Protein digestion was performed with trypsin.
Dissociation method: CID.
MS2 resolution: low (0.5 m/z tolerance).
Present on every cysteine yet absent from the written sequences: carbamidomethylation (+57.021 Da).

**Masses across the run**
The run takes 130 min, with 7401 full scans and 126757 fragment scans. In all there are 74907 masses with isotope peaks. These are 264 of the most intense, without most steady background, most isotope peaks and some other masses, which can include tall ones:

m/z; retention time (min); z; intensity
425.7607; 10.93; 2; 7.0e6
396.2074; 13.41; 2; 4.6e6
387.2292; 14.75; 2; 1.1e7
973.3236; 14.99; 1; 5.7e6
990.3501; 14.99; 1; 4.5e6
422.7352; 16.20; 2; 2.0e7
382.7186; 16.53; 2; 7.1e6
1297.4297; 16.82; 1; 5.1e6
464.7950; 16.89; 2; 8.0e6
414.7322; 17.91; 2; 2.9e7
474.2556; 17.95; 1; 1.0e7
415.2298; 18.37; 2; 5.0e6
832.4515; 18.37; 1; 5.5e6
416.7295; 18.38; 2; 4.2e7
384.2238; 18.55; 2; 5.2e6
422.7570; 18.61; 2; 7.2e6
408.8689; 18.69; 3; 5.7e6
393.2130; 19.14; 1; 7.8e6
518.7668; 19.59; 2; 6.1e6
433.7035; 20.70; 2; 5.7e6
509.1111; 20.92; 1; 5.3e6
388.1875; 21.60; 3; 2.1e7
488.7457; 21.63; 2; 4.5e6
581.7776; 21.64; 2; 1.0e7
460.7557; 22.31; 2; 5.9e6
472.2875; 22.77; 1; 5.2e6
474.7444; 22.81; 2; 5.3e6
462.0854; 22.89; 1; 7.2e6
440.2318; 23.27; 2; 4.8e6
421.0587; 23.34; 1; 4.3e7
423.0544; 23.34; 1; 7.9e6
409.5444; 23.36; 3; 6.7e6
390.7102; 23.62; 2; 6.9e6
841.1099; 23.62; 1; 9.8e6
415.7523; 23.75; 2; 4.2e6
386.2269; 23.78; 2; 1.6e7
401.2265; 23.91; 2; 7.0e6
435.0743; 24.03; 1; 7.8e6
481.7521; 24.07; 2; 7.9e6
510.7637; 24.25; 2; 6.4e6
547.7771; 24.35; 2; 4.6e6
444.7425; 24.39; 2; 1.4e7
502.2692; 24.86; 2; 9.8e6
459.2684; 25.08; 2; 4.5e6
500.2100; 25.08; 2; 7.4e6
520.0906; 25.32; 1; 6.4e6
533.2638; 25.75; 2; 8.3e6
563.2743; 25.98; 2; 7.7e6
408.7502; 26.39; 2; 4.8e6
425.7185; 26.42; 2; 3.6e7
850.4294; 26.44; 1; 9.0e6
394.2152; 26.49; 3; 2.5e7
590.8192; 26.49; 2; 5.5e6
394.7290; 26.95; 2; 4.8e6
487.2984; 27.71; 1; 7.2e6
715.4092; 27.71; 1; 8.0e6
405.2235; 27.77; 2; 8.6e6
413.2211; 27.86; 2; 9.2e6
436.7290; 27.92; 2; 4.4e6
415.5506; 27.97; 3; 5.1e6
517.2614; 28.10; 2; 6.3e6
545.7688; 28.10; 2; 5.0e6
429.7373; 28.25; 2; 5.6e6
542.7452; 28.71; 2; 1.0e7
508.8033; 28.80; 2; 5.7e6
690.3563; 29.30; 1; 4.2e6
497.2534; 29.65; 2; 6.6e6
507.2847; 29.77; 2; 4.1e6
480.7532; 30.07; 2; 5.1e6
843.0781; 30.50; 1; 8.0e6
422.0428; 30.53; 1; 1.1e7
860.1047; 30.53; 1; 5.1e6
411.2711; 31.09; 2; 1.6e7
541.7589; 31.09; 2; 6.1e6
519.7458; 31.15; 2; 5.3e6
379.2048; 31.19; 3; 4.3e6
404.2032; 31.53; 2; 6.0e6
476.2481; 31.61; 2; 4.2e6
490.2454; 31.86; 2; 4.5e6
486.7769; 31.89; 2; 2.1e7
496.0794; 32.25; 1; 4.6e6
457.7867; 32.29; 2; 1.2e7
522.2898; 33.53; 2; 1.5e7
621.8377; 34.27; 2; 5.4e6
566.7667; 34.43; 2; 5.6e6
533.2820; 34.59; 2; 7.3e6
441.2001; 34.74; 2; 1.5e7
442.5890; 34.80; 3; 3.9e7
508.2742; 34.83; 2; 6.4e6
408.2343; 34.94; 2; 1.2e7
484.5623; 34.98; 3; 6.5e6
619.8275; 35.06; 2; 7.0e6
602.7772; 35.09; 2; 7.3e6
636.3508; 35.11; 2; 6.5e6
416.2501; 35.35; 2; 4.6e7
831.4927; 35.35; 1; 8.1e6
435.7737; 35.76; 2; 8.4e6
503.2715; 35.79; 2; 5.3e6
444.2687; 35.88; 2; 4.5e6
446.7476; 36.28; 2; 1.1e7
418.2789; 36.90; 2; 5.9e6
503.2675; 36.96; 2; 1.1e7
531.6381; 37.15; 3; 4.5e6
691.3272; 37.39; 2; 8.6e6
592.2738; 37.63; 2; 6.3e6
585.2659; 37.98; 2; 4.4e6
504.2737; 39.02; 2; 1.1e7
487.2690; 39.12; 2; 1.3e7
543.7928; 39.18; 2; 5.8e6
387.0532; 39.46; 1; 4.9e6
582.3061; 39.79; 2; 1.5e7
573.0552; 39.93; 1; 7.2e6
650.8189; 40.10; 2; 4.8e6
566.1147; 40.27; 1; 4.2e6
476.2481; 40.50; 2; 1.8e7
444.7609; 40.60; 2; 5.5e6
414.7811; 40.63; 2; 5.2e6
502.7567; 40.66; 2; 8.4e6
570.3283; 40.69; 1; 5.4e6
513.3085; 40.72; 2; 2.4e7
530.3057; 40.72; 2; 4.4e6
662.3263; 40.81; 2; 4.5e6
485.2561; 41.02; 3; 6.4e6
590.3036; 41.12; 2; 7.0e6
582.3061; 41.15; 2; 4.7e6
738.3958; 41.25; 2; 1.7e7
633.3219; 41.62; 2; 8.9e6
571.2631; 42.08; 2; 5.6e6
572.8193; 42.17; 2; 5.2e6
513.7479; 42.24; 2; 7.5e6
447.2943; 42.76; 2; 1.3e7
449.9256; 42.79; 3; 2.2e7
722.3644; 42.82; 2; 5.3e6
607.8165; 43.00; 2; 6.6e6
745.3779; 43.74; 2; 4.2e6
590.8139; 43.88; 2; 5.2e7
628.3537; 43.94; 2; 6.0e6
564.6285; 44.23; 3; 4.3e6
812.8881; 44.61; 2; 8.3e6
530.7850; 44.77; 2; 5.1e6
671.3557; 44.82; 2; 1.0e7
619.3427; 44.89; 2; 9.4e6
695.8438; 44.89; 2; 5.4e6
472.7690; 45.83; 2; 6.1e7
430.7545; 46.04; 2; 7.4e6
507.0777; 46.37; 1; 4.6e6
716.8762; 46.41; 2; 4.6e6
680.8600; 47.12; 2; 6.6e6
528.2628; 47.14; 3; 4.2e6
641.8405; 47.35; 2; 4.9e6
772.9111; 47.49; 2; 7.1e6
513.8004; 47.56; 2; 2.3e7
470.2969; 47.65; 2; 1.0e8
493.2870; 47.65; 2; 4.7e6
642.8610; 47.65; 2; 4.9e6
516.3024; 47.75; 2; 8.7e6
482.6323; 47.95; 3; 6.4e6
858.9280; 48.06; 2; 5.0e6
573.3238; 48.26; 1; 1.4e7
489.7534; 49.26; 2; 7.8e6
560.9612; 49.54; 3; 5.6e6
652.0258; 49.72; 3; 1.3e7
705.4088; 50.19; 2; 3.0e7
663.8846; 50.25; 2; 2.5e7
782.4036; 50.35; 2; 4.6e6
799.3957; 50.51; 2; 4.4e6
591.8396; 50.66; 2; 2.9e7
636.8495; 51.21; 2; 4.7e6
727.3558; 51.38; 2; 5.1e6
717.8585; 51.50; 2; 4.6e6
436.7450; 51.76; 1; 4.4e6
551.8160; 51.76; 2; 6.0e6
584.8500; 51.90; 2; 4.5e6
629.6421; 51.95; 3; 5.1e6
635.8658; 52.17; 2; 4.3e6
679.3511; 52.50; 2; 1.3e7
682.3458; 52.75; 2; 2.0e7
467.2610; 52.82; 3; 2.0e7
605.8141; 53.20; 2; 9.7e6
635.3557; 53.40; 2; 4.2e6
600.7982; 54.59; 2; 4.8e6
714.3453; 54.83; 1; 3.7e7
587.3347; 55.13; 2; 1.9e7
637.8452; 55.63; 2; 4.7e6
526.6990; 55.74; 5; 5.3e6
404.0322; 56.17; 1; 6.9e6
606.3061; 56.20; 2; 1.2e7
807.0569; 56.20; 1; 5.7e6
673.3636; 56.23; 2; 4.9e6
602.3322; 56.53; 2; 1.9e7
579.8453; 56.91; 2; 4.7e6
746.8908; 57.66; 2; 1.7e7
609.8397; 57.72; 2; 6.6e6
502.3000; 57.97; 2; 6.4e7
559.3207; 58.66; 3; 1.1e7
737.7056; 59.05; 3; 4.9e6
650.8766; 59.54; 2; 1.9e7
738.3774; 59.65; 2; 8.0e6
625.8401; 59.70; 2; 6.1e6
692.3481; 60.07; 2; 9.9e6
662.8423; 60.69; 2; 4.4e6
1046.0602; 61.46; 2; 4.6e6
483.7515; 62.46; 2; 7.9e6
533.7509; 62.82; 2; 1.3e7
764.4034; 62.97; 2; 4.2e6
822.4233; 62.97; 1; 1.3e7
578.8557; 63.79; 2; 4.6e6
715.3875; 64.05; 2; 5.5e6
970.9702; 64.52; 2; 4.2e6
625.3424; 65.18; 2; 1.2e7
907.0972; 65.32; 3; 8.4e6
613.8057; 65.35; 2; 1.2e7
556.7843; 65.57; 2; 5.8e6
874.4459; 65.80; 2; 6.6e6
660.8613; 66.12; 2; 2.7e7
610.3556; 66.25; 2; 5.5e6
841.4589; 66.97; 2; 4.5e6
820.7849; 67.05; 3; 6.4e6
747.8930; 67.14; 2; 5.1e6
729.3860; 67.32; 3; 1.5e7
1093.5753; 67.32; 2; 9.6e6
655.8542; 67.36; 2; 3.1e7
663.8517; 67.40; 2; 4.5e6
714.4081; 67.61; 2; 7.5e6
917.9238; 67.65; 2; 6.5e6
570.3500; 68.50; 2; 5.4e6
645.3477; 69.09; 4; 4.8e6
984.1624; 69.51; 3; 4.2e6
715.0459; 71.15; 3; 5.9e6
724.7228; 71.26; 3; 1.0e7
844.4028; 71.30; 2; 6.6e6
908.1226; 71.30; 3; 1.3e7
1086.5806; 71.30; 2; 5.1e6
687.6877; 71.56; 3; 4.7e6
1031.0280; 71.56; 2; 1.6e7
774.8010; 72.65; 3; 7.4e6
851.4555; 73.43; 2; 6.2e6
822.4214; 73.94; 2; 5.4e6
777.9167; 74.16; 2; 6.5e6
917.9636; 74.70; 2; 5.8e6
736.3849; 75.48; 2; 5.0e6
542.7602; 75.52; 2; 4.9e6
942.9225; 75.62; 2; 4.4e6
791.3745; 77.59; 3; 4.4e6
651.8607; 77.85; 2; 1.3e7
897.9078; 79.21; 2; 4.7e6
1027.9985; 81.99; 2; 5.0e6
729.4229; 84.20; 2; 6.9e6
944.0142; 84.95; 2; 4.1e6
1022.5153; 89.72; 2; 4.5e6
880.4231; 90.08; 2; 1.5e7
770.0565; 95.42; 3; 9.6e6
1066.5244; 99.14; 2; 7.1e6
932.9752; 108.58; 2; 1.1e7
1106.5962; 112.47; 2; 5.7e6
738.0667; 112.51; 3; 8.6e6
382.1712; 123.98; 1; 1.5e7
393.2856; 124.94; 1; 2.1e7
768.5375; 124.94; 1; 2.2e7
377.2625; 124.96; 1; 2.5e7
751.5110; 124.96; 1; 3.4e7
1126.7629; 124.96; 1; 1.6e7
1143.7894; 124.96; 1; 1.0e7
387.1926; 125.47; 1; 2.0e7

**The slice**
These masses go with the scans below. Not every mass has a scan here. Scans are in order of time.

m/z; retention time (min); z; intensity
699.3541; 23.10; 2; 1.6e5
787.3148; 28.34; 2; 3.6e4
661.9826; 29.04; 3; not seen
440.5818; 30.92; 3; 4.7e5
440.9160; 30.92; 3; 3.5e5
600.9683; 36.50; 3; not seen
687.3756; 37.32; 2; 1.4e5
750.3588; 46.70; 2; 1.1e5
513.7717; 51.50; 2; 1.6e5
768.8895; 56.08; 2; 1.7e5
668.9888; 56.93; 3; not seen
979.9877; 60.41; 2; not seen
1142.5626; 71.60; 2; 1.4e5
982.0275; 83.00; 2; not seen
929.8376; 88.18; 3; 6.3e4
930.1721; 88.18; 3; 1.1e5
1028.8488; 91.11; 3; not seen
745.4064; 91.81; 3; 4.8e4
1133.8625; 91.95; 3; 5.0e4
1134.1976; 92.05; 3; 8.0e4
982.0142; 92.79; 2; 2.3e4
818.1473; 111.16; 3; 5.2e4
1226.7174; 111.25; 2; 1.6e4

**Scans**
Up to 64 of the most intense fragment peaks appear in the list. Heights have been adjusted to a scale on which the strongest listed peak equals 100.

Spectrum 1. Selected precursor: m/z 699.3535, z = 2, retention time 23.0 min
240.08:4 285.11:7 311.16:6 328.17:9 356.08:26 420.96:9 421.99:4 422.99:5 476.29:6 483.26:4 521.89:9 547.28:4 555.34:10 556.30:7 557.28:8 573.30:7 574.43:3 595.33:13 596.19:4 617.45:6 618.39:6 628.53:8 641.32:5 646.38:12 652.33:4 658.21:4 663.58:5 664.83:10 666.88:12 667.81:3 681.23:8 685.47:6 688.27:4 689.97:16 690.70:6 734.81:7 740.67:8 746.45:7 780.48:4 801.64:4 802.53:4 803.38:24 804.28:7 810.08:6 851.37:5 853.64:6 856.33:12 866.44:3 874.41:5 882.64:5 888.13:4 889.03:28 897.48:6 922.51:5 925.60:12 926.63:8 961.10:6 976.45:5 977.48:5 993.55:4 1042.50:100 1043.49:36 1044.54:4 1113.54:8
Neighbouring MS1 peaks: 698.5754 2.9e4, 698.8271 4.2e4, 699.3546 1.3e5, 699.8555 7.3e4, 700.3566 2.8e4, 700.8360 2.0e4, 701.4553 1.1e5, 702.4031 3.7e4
Annotation: y4 476.29 | y5 547.28 | y8 746.45 | y9 803.38 | y10 874.41 | y12 1042.50 | y12++ 521.89 | y13 1113.54 | y13++ 557.28 | b4 285.11 | b5 356.08 | b8 595.33 | b9 652.33 | b11 780.48 | b12 851.37 | b13 922.51 | b14 993.55 | y10-H2O 856.33 | a5 328.17 | b8 M+1 596.19 | y9 M+1 804.28 | y12 M+1 1043.49
First choice: AAAAAPAAGGAAAAEEK, 99%

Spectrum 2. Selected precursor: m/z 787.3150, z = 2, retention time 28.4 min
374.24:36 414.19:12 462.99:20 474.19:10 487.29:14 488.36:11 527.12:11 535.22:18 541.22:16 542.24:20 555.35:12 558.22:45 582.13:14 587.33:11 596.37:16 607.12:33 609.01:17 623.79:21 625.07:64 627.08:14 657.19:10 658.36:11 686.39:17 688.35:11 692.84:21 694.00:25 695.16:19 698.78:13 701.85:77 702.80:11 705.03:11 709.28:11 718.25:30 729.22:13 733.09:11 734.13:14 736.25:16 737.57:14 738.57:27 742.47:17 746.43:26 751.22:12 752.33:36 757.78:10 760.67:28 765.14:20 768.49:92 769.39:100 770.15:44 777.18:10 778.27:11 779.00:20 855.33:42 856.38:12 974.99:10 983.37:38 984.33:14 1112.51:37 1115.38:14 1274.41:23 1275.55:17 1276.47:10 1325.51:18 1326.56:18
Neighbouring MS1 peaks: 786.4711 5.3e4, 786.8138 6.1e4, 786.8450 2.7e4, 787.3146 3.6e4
Annotation: y4 535.22 | y6 855.33 | y7 983.37 | y9 1274.41 | y10++ 701.85 | y11++ 751.22 | b6 718.25 | y6 M+1 856.38 | y7 M+1 984.33 | y9 M+1 1275.55
First choice: AVQCMQCCCVTR isolated at M+1, 99%

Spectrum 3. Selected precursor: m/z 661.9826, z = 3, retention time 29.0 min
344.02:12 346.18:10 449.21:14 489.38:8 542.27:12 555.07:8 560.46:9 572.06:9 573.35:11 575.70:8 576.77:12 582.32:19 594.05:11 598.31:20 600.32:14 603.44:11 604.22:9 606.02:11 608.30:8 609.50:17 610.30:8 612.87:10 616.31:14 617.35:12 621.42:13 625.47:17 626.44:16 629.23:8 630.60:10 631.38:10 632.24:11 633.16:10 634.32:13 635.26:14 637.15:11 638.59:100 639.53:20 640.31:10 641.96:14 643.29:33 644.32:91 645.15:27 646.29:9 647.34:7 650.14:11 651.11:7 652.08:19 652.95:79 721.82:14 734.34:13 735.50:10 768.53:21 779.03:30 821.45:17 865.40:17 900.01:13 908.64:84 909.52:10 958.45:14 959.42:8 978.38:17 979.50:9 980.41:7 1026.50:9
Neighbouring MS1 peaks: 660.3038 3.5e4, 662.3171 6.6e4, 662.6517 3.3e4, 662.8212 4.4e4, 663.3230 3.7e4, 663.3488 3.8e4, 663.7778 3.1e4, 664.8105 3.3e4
Annotation: y4 449.21 | y7 734.34 | y8 821.45 | y9 958.45 | y14++ 721.82 | y15++ 779.03 | y18++ 908.64 | y19+++ 638.59 | b6 542.27 | b7 643.29 | b11 1026.50 | b12++ 582.32 | b16++ 768.53 | y9 M+1 959.42
First choice: APSGDNTVANVHSGIDSTNK, 99%

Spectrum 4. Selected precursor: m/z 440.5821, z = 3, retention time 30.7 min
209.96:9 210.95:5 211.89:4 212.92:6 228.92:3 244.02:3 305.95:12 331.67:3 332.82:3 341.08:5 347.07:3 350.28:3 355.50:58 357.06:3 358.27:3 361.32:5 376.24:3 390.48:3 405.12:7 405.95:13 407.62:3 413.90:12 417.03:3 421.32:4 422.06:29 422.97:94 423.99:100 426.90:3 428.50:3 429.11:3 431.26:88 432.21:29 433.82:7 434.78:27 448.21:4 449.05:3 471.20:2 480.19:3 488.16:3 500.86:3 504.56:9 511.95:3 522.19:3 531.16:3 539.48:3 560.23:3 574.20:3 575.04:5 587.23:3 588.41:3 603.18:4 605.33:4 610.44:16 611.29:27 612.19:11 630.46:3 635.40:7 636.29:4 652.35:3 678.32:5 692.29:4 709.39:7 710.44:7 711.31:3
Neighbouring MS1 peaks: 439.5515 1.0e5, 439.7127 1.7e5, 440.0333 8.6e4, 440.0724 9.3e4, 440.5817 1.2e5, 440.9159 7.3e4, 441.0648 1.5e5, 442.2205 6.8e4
Annotation: y3 361.32 | y5 611.29 | b5 539.48 | b6 610.44 | b6++ 305.95 | b7 709.39 | b7++ 355.50 | y4-NH3 431.26 | precursor-H2O+++ 434.78 | y4-NH3 M+1 432.21 | y5 M+1 612.19
First choice: ATRPLAVYSVDK, 80%

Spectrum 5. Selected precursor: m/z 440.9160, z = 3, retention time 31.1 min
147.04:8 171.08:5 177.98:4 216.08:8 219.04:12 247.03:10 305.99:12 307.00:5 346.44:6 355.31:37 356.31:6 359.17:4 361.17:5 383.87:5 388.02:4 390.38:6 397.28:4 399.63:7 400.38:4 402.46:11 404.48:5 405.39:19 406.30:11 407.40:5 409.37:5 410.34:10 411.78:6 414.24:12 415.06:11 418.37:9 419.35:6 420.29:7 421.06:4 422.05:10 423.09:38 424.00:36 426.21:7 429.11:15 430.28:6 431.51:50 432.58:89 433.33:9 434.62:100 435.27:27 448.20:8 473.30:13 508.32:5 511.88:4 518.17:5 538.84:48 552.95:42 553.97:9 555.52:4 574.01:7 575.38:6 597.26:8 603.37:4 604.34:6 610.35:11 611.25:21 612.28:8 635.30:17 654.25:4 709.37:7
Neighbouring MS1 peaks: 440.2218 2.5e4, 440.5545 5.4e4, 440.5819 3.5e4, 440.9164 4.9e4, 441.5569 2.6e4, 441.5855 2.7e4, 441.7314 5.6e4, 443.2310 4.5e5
Annotation: y1 147.04 | y3 361.17 | y4 448.20 | y5 611.25 | b4 426.21 | b6 610.35 | b7 709.37 | b7++ 355.31 | b6++ or y5++ 305.99 | precursor-H2O+++ 434.62 | y5 M+1 612.28
First choice: ATRPLAVYSVDK isolated at M+1, 98%

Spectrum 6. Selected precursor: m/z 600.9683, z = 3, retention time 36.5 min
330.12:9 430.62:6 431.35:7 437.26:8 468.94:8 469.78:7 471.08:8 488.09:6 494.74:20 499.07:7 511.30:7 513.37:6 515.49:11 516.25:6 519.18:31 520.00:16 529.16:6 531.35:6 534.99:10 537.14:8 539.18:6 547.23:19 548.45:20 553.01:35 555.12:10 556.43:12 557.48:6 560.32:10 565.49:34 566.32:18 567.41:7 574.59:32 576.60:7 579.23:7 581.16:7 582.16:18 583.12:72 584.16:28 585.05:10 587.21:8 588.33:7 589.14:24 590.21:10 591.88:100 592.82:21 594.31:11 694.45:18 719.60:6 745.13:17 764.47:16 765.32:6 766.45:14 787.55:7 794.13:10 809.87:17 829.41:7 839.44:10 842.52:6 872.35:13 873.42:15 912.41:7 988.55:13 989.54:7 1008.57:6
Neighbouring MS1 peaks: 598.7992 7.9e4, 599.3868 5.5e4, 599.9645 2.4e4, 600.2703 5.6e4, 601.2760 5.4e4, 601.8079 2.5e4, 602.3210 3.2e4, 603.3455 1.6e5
Annotation: y5 589.14 | y10++ 553.01 | b3 330.12 | b5 583.12 | b11++ 556.43 | b15++ 764.47 | b11-H2O++ 547.23 | b10-H2O++ or b10-NH3++ 519.18 | b5 M+1 584.16 | y5 M+1 590.21
First choice: TPMPRGGEDIGTTDVVR, 30%

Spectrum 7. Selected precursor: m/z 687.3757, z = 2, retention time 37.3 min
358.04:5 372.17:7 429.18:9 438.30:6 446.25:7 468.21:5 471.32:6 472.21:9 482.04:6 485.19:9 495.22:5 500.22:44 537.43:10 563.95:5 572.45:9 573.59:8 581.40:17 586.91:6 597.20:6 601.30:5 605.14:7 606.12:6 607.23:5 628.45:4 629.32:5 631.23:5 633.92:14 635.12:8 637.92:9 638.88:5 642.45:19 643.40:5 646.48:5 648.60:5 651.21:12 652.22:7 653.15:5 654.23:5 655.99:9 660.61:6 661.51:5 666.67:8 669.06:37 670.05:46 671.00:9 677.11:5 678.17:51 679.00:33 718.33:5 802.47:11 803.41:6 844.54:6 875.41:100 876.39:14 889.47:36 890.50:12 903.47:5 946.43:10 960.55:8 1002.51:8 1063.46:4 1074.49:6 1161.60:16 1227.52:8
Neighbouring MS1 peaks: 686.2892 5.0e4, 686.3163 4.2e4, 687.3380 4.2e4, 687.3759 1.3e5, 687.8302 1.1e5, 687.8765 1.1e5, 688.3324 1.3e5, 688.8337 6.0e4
Annotation: y4 446.25 | y6 642.45 | y7 802.47 | y8 889.47 | y9 960.55 | y10 1074.49 | y11 1161.60 | y11++ 581.40 | y12++ 637.92 | b5 485.19 | b12 1227.52 | b5-NH3 468.21 | b6 or y11-H2O++ 572.45 | precursor-H2O++ 678.17 | y6 M+1 643.40 | y7 M+1 803.41 | y8 M+1 890.50
First choice: VLSNASCPVTVVK, 99%

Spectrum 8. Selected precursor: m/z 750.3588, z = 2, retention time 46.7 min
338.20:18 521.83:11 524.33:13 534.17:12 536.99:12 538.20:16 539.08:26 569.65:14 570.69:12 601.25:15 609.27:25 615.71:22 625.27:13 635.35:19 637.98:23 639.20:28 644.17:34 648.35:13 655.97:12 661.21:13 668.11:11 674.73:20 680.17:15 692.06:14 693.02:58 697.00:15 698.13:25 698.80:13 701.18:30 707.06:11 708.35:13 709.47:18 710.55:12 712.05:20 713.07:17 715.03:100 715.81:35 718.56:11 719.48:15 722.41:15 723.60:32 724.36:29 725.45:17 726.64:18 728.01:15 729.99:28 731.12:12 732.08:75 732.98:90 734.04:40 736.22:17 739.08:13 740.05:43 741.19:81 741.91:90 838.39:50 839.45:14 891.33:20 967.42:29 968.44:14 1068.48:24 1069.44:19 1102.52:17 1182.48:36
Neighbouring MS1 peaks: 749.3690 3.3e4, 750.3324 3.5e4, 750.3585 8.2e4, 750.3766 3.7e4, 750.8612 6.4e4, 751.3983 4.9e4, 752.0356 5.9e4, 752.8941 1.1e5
Annotation: y2 338.20 | y4 538.20 | y5 609.27 | y6 724.36 | y7 838.39 | y8 967.42 | y9 1068.48 | y10 1182.48 | y11++ 648.35 | b8 891.33 | precursor-H2O++ 741.19 | y6 M+1 725.45 | y7 M+1 839.45 | y8 M+1 968.44 | y9 M+1 1069.44
First choice: FGINTENDATVYR, 99%

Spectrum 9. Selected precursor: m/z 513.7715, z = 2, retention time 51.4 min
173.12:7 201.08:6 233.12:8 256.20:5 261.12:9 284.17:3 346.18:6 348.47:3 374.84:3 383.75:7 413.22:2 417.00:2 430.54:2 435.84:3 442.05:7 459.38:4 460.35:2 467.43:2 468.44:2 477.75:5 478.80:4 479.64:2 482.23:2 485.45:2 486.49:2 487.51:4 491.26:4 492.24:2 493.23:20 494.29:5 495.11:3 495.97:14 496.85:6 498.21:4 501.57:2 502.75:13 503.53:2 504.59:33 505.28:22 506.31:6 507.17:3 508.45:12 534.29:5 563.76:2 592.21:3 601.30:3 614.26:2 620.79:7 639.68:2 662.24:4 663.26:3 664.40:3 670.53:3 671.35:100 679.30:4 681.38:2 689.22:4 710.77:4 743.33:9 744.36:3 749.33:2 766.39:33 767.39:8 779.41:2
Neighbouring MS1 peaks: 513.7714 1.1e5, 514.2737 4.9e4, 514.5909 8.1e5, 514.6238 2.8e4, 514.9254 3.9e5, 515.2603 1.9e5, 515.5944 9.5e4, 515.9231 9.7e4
Annotation: y3 346.18 | y4 493.23 | y6 679.30 | y7 766.39 | b2 261.12 | b5 534.29 | b6 681.38 | y7-NH3 749.33 | a2 233.12 | precursor-H2O++ 504.59 | y4 M+1 494.29 | y7 M+1 767.39
First choice: LFSSVFGNR, 85%

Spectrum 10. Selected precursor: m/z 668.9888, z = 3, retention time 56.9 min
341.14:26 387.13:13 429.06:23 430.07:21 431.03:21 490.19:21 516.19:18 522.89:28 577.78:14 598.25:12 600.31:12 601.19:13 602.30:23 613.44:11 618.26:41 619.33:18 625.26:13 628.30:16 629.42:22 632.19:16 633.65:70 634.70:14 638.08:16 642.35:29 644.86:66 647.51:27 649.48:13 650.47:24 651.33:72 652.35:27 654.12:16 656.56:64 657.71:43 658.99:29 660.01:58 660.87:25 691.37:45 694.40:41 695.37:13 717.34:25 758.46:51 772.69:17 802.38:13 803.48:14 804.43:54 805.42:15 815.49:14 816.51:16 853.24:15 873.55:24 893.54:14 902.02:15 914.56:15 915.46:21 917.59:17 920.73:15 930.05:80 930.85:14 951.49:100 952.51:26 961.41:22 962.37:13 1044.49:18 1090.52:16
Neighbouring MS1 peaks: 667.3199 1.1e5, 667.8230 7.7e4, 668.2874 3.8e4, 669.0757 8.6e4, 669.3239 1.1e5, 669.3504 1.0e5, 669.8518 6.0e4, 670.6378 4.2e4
Annotation: y4 490.19 | y5 618.26 | y6 717.34 | y8 961.41 | y9 1090.52 | y10++ 602.30 | b7 802.38 | b8 915.46 | b9 1044.49 | b9++ 522.89 | b11++ 644.86 | b12++ 694.40 | b13++ 758.46 | b15++ 873.55 | b16++ 930.05 | y5-H2O 600.31 | y5 M+1 619.33 | y8 M+1 962.37
First choice: RGMSQLELEDEVQDDLK, 99%

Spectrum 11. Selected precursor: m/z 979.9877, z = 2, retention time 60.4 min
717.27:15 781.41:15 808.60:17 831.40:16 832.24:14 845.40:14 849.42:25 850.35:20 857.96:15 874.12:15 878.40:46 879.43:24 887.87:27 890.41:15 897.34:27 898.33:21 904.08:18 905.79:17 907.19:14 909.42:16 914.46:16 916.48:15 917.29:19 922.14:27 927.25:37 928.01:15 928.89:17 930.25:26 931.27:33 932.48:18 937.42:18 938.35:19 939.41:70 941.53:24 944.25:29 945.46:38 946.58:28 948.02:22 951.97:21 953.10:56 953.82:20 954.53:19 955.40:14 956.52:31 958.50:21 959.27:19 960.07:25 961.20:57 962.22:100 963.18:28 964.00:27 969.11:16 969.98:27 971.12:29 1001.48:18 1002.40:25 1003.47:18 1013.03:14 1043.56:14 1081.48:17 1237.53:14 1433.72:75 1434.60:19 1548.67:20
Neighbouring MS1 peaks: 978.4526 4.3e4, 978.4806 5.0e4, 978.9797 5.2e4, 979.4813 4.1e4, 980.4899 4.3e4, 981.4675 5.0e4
Annotation: y7 878.40 | y13 1433.72 | y13++ 717.27 | y14 1548.67 | y15++ 831.40 | y16++ 887.87 | b11 1081.48 | b8 or y6 781.41 | precursor-H2O++ 971.12 | y7 M+1 879.43 | y13 M+1 1434.60
First choice: LAIIDPASGDQPLYNEDK, 90%

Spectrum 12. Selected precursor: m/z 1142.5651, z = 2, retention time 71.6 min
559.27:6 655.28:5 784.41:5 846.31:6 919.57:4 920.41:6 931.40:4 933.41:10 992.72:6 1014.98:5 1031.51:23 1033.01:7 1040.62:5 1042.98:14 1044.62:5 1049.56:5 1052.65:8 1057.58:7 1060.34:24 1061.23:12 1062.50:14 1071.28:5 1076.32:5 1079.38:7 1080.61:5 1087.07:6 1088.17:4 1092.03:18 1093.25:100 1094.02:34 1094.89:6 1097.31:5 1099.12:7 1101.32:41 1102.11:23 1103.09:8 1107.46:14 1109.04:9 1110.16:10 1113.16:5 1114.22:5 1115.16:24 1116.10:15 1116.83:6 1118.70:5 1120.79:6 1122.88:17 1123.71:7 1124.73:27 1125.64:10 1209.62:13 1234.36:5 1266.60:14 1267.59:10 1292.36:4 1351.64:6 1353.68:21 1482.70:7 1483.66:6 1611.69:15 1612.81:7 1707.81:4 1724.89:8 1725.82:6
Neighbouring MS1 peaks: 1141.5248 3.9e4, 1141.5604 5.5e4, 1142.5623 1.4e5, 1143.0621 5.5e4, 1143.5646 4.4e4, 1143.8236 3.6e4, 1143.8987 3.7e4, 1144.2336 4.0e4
Annotation: y5 559.27 | y8 846.31 | y9 933.41 | y10 1062.50 | y11 1209.62 | y12 1266.60 | y13 1353.68 | y14 1482.70 | y15 1611.69 | y16 1724.89 | y20++ 1049.56 | y21++ 1099.12 | b9 931.40 | b13 1351.64 | b7-H2O 655.28 | b8-H2O 784.41 | y12 M+1 1267.59 | y14 M+1 1483.66 | y15 M+1 1612.81
First choice: SVSSAQIEESGFESSTVADILK, 99%

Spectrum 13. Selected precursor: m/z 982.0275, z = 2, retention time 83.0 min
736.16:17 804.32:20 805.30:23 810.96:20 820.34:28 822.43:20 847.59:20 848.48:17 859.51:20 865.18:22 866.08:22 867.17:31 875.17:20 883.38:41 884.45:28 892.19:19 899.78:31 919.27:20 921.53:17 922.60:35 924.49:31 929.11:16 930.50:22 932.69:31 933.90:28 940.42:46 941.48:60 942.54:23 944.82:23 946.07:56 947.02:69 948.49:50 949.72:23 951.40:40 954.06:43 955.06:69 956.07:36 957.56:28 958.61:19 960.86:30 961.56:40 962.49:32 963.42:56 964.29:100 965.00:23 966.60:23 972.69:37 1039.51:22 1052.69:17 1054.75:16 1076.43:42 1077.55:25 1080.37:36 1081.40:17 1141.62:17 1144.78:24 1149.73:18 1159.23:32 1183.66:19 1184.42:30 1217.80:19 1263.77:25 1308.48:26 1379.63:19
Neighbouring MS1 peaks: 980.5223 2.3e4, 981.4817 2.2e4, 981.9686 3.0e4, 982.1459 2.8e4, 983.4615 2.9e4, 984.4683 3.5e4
Annotation: y8 961.56 | y9 1076.43 | y15++ 810.96 | precursor-H2O++ 972.69 | y9 M+1 1077.55
First choice: EVILGSSSLDDPLQFITK isolated at M+1, 50%

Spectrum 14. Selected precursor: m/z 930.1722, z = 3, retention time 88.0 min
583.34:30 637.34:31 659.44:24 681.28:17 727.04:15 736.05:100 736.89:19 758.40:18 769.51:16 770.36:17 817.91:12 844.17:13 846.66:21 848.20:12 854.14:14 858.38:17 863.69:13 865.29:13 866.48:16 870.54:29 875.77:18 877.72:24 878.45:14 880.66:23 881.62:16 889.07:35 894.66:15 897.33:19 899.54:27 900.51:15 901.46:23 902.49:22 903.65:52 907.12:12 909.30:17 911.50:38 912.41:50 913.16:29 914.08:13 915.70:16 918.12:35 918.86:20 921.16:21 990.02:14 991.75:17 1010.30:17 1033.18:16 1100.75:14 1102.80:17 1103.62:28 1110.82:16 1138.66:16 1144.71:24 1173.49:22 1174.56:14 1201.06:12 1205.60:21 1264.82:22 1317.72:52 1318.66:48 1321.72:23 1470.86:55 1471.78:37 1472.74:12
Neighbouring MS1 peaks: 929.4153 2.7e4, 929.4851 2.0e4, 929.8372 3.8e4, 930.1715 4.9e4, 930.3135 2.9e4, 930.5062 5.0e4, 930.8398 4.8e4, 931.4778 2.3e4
Annotation: y5 583.34 | y6 769.51 | y7 870.54 | y13 1470.86 | y13++ 736.05 | y16++ 877.72 | y18++ 990.02 | y20++ 1110.82 | b6 681.28 | b12 1317.72 | b12++ 659.44 | b19++ 1010.30 | b23++ 1264.82 | b17-H2O++ 907.12 | a8 878.45 | b12 M+1 1318.66 | y13 M+1 1471.78
First choice: TDGYMIKPQALVPSLDTSTWPLLLK isolated at M+1, 99%

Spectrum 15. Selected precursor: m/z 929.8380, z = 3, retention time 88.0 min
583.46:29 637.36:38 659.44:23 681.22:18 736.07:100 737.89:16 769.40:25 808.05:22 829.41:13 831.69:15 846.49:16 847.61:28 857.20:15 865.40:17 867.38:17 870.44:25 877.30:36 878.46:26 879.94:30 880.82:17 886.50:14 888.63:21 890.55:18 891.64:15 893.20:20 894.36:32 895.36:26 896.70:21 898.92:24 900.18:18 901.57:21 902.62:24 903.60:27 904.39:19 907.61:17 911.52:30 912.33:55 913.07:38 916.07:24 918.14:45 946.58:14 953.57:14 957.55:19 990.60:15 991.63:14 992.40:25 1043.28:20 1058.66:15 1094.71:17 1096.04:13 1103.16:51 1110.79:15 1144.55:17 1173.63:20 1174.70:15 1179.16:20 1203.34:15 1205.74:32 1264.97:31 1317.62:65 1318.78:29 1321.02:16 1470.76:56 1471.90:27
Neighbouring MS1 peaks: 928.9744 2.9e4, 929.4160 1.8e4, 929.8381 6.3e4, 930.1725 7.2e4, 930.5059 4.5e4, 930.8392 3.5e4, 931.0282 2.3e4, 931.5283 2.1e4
Annotation: y5 583.46 | y6 769.40 | y7 870.44 | y8 957.55 | y9 1058.66 | y10 1173.63 | y13 1470.76 | y13++ 736.07 | y16++ 877.30 | y20++ 1110.79 | b6 681.22 | b12 1317.62 | b12++ 659.44 | b15++ 808.05 | b16++ 865.40 | b17++ 916.07 | b20++ 1103.16 | b23++ 1264.97 | y10 M+1 1174.70 | b12 M+1 1318.78 | y13 M+1 1471.90
First choice: TDGYMIKPQALVPSLDTSTWPLLLK, 99%

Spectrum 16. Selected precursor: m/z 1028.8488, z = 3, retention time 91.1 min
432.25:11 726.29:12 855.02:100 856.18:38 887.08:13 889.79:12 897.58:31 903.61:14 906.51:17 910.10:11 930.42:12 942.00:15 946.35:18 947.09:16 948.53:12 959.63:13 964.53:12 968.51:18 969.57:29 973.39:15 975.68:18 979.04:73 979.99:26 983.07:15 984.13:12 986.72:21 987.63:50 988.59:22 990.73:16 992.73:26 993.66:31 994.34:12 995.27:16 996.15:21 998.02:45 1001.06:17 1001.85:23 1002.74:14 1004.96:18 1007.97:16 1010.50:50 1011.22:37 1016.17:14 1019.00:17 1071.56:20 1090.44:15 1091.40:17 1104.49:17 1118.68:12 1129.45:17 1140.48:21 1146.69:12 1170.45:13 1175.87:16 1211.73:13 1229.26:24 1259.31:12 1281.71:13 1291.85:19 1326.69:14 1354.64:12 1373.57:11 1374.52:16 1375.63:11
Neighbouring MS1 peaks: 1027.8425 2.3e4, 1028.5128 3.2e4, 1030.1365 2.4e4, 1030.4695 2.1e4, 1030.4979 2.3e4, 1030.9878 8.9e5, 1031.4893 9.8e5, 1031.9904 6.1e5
Annotation: y3 432.25 | y8 1090.44 | b20++ 948.53 | b21++ 998.02 | b24++ 1211.73 | b25++ 1291.85
First choice: IGVGTPATPALMVLDTGSDVVWLQCAPCR, 60%

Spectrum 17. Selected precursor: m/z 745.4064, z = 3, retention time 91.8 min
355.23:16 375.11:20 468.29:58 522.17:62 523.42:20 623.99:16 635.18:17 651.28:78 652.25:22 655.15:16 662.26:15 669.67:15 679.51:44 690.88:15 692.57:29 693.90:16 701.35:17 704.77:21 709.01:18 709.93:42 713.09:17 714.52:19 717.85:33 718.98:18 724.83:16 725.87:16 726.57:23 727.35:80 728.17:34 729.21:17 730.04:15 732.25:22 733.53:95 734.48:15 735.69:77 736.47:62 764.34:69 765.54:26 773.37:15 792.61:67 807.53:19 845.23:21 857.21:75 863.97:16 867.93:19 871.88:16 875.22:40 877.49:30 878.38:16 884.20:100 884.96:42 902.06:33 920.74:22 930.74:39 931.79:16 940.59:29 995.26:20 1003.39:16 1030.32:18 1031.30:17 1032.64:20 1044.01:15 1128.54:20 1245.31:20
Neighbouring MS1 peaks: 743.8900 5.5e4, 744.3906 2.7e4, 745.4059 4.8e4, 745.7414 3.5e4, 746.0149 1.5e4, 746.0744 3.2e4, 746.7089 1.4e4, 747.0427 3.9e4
Annotation: y3 375.11 | y4 522.17 | y5 651.28 | y6 764.34 | y7 877.49 | y10++ 635.18 | y12++ 727.35 | y15++ 884.20 | y16++ 940.59 | y18++ 1032.64 | b4 355.23 | b5 468.29 | b11 1128.54 | b13++ 679.51 | b14++ 735.69 | b15++ 792.61 | b16++ 857.21 | b17++ 930.74 | b18++ 995.26 | y5 M+1 652.25 | y7 M+1 878.38
First choice: VAALLPESALYTQLLEFEAR, 99%

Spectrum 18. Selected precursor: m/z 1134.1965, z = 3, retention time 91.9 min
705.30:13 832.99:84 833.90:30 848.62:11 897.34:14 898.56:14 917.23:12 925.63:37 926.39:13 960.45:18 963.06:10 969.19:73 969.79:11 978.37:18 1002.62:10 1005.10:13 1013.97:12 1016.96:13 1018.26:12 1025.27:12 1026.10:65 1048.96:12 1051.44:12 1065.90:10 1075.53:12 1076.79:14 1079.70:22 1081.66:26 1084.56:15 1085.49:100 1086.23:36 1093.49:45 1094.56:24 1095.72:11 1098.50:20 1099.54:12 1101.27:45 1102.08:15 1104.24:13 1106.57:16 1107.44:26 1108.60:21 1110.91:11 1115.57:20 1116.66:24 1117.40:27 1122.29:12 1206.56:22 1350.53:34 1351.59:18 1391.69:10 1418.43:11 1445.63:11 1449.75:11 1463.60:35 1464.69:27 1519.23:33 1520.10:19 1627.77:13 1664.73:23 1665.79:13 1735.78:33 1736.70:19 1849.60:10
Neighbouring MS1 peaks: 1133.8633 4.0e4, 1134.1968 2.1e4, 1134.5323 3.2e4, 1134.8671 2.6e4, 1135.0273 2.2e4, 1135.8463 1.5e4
Annotation: y6 705.30 | y8 978.37 | y9 1093.49 | y10 1206.56 | y14 1664.73 | y14++ 832.99 | y16++ 925.63 | y17++ 969.19 | b12 1350.53 | b13 1463.60 | b16 1735.78 | b27++ 1519.23 | b13-H2O 1445.63 | y9 M+1 1094.56 | b12 M+1 1351.59 | b13 M+1 1464.69 | y14 M+1 1665.79 | b16 M+1 1736.70
First choice: VQLYDSSAEDEILSGQPDFVLDCIDNIDTK isolated at M+1, 85%

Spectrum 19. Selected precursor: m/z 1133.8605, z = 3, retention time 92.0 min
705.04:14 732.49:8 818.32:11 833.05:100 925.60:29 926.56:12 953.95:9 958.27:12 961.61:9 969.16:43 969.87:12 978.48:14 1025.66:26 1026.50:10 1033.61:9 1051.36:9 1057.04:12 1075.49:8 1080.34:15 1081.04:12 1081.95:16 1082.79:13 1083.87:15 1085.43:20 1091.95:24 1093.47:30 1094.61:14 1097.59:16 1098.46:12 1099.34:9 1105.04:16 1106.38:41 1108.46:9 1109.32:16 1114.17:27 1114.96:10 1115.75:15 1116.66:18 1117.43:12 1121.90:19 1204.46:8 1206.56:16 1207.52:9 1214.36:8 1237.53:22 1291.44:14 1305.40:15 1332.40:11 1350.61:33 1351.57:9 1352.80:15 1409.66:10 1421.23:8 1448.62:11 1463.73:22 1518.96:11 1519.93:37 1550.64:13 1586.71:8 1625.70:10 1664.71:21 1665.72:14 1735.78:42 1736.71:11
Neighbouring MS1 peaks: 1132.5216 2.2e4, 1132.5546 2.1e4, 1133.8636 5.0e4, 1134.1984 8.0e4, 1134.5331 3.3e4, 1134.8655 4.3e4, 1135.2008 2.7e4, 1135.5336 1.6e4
Annotation: y7 818.32 | y8 978.48 | y9 1093.47 | y10 1206.56 | y14 1664.71 | y14++ 833.05 | y16++ 925.60 | y17++ 969.16 | y18++ 1025.66 | y19++ 1081.95 | y26++ 1448.62 | y28++ 1586.71 | b10 1108.46 | b11 1237.53 | b12 1350.61 | b13 1463.73 | b14 1550.64 | b16 1735.78 | b20++ 1097.59 | y9-H2O 1075.49 | y9 M+1 1094.61 | y10 M+1 1207.52 | b12 M+1 1351.57 | y14 M+1 1665.72 | b16 M+1 1736.71
First choice: VQLYDSSAEDEILSGQPDFVLDCIDNIDTK, 99%

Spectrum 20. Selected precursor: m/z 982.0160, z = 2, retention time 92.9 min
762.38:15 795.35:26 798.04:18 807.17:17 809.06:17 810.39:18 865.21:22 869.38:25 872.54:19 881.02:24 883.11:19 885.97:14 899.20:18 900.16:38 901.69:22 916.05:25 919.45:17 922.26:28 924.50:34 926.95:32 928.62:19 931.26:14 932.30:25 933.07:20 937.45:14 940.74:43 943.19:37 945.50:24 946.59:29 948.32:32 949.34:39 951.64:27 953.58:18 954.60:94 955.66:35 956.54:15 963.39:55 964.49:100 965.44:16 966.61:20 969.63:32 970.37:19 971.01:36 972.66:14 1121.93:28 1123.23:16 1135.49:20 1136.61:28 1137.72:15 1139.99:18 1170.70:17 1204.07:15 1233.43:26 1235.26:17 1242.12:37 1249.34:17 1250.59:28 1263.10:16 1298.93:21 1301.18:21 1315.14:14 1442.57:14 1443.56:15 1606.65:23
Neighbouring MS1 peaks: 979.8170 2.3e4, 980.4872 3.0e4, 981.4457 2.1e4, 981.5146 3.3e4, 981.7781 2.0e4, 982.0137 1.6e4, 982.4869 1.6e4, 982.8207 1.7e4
Annotation: y6 762.38 | y9 1136.61 | b13 1442.57 | precursor-H2O++ 972.66 | y9 M+1 1137.72 | b13 M+1 1443.56
First choice: DGNSPLELFQVEIYPLK isolated at M+1, 35%

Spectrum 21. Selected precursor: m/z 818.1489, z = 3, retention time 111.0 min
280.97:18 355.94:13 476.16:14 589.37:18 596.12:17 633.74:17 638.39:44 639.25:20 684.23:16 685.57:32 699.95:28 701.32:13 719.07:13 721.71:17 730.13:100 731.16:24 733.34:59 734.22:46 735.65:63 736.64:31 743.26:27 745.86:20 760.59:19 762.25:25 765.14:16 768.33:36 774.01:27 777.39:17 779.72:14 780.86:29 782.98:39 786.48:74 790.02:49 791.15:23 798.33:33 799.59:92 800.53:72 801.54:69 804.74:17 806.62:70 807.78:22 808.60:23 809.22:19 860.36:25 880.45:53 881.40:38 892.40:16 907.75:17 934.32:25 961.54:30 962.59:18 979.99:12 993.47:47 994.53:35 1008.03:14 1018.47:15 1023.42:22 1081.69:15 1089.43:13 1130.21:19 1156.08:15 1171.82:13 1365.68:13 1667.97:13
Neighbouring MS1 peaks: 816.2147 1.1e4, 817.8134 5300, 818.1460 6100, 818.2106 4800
Annotation: y7 733.34 | y8 880.45 | y9 993.47 | y14++ 745.86 | y17++ 907.75 | b6 638.39 | b9 961.54 | b11 1171.82 | b14++ 730.13 | b15++ 786.48 | b16++ 860.36 | b13-H2O++ 685.57 | b15-H2O++ 777.39 | b6 M+1 639.25 | y8 M+1 881.40 | b9 M+1 962.59 | y9 M+1 994.53
First choice: LGIQLLPLLPISEALFPDAGFVK isolated at M+1, 90%

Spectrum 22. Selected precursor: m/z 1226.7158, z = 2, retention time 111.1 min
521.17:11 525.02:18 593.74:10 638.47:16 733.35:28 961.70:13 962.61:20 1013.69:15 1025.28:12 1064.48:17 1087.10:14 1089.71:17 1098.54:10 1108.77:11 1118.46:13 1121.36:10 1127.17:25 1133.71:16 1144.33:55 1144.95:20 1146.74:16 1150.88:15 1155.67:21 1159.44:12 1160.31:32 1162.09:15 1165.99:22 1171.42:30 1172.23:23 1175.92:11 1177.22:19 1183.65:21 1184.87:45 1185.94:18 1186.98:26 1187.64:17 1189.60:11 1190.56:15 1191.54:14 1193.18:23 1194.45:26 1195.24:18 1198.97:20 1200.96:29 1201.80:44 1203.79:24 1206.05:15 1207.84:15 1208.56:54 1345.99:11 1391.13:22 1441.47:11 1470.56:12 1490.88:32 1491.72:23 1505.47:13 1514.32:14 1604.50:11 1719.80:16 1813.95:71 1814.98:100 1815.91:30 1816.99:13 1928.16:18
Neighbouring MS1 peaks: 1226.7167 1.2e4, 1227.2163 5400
Annotation: y5 521.17 | y7 733.35 | y10 1064.48 | y14 1490.88 | y17 1813.95 | b6 638.47 | b9 961.70 | y14 M+1 1491.72
First choice: LGIQLLPLLPISEALFPDAGFVK isolated at M+1, 45%

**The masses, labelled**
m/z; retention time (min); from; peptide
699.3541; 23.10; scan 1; AAAAAPAAGGAAAAEEK
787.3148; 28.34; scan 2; AVQCMQCCCVTR isolated at M+1
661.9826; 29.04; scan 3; APSGDNTVANVHSGIDSTNK
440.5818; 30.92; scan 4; ATRPLAVYSVDK (uncertain)
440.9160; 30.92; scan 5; ATRPLAVYSVDK isolated at M+1
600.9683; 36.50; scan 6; TPMPRGGEDIGTTDVVR (only a guess)
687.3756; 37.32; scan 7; VLSNASCPVTVVK
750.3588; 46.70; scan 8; FGINTENDATVYR
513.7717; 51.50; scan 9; LFSSVFGNR
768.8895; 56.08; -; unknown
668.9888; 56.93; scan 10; RGMSQLELEDEVQDDLK
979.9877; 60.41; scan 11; LAIIDPASGDQPLYNEDK
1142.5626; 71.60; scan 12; SVSSAQIEESGFESSTVADILK
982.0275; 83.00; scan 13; EVILGSSSLDDPLQFITK isolated at M+1 (uncertain)
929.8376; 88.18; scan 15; TDGYMIKPQALVPSLDTSTWPLLLK
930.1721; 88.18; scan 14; TDGYMIKPQALVPSLDTSTWPLLLK isolated at M+1
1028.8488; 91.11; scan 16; IGVGTPATPALMVLDTGSDVVWLQCAPCR (uncertain)
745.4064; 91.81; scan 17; VAALLPESALYTQLLEFEAR
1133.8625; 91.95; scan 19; VQLYDSSAEDEILSGQPDFVLDCIDNIDTK
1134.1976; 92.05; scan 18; VQLYDSSAEDEILSGQPDFVLDCIDNIDTK isolated at M+1
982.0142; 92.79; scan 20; DGNSPLELFQVEIYPLK isolated at M+1 (only a guess)
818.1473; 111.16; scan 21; LGIQLLPLLPISEALFPDAGFVK isolated at M+1
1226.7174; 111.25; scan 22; LGIQLLPLLPISEALFPDAGFVK isolated at M+1 (only a guess)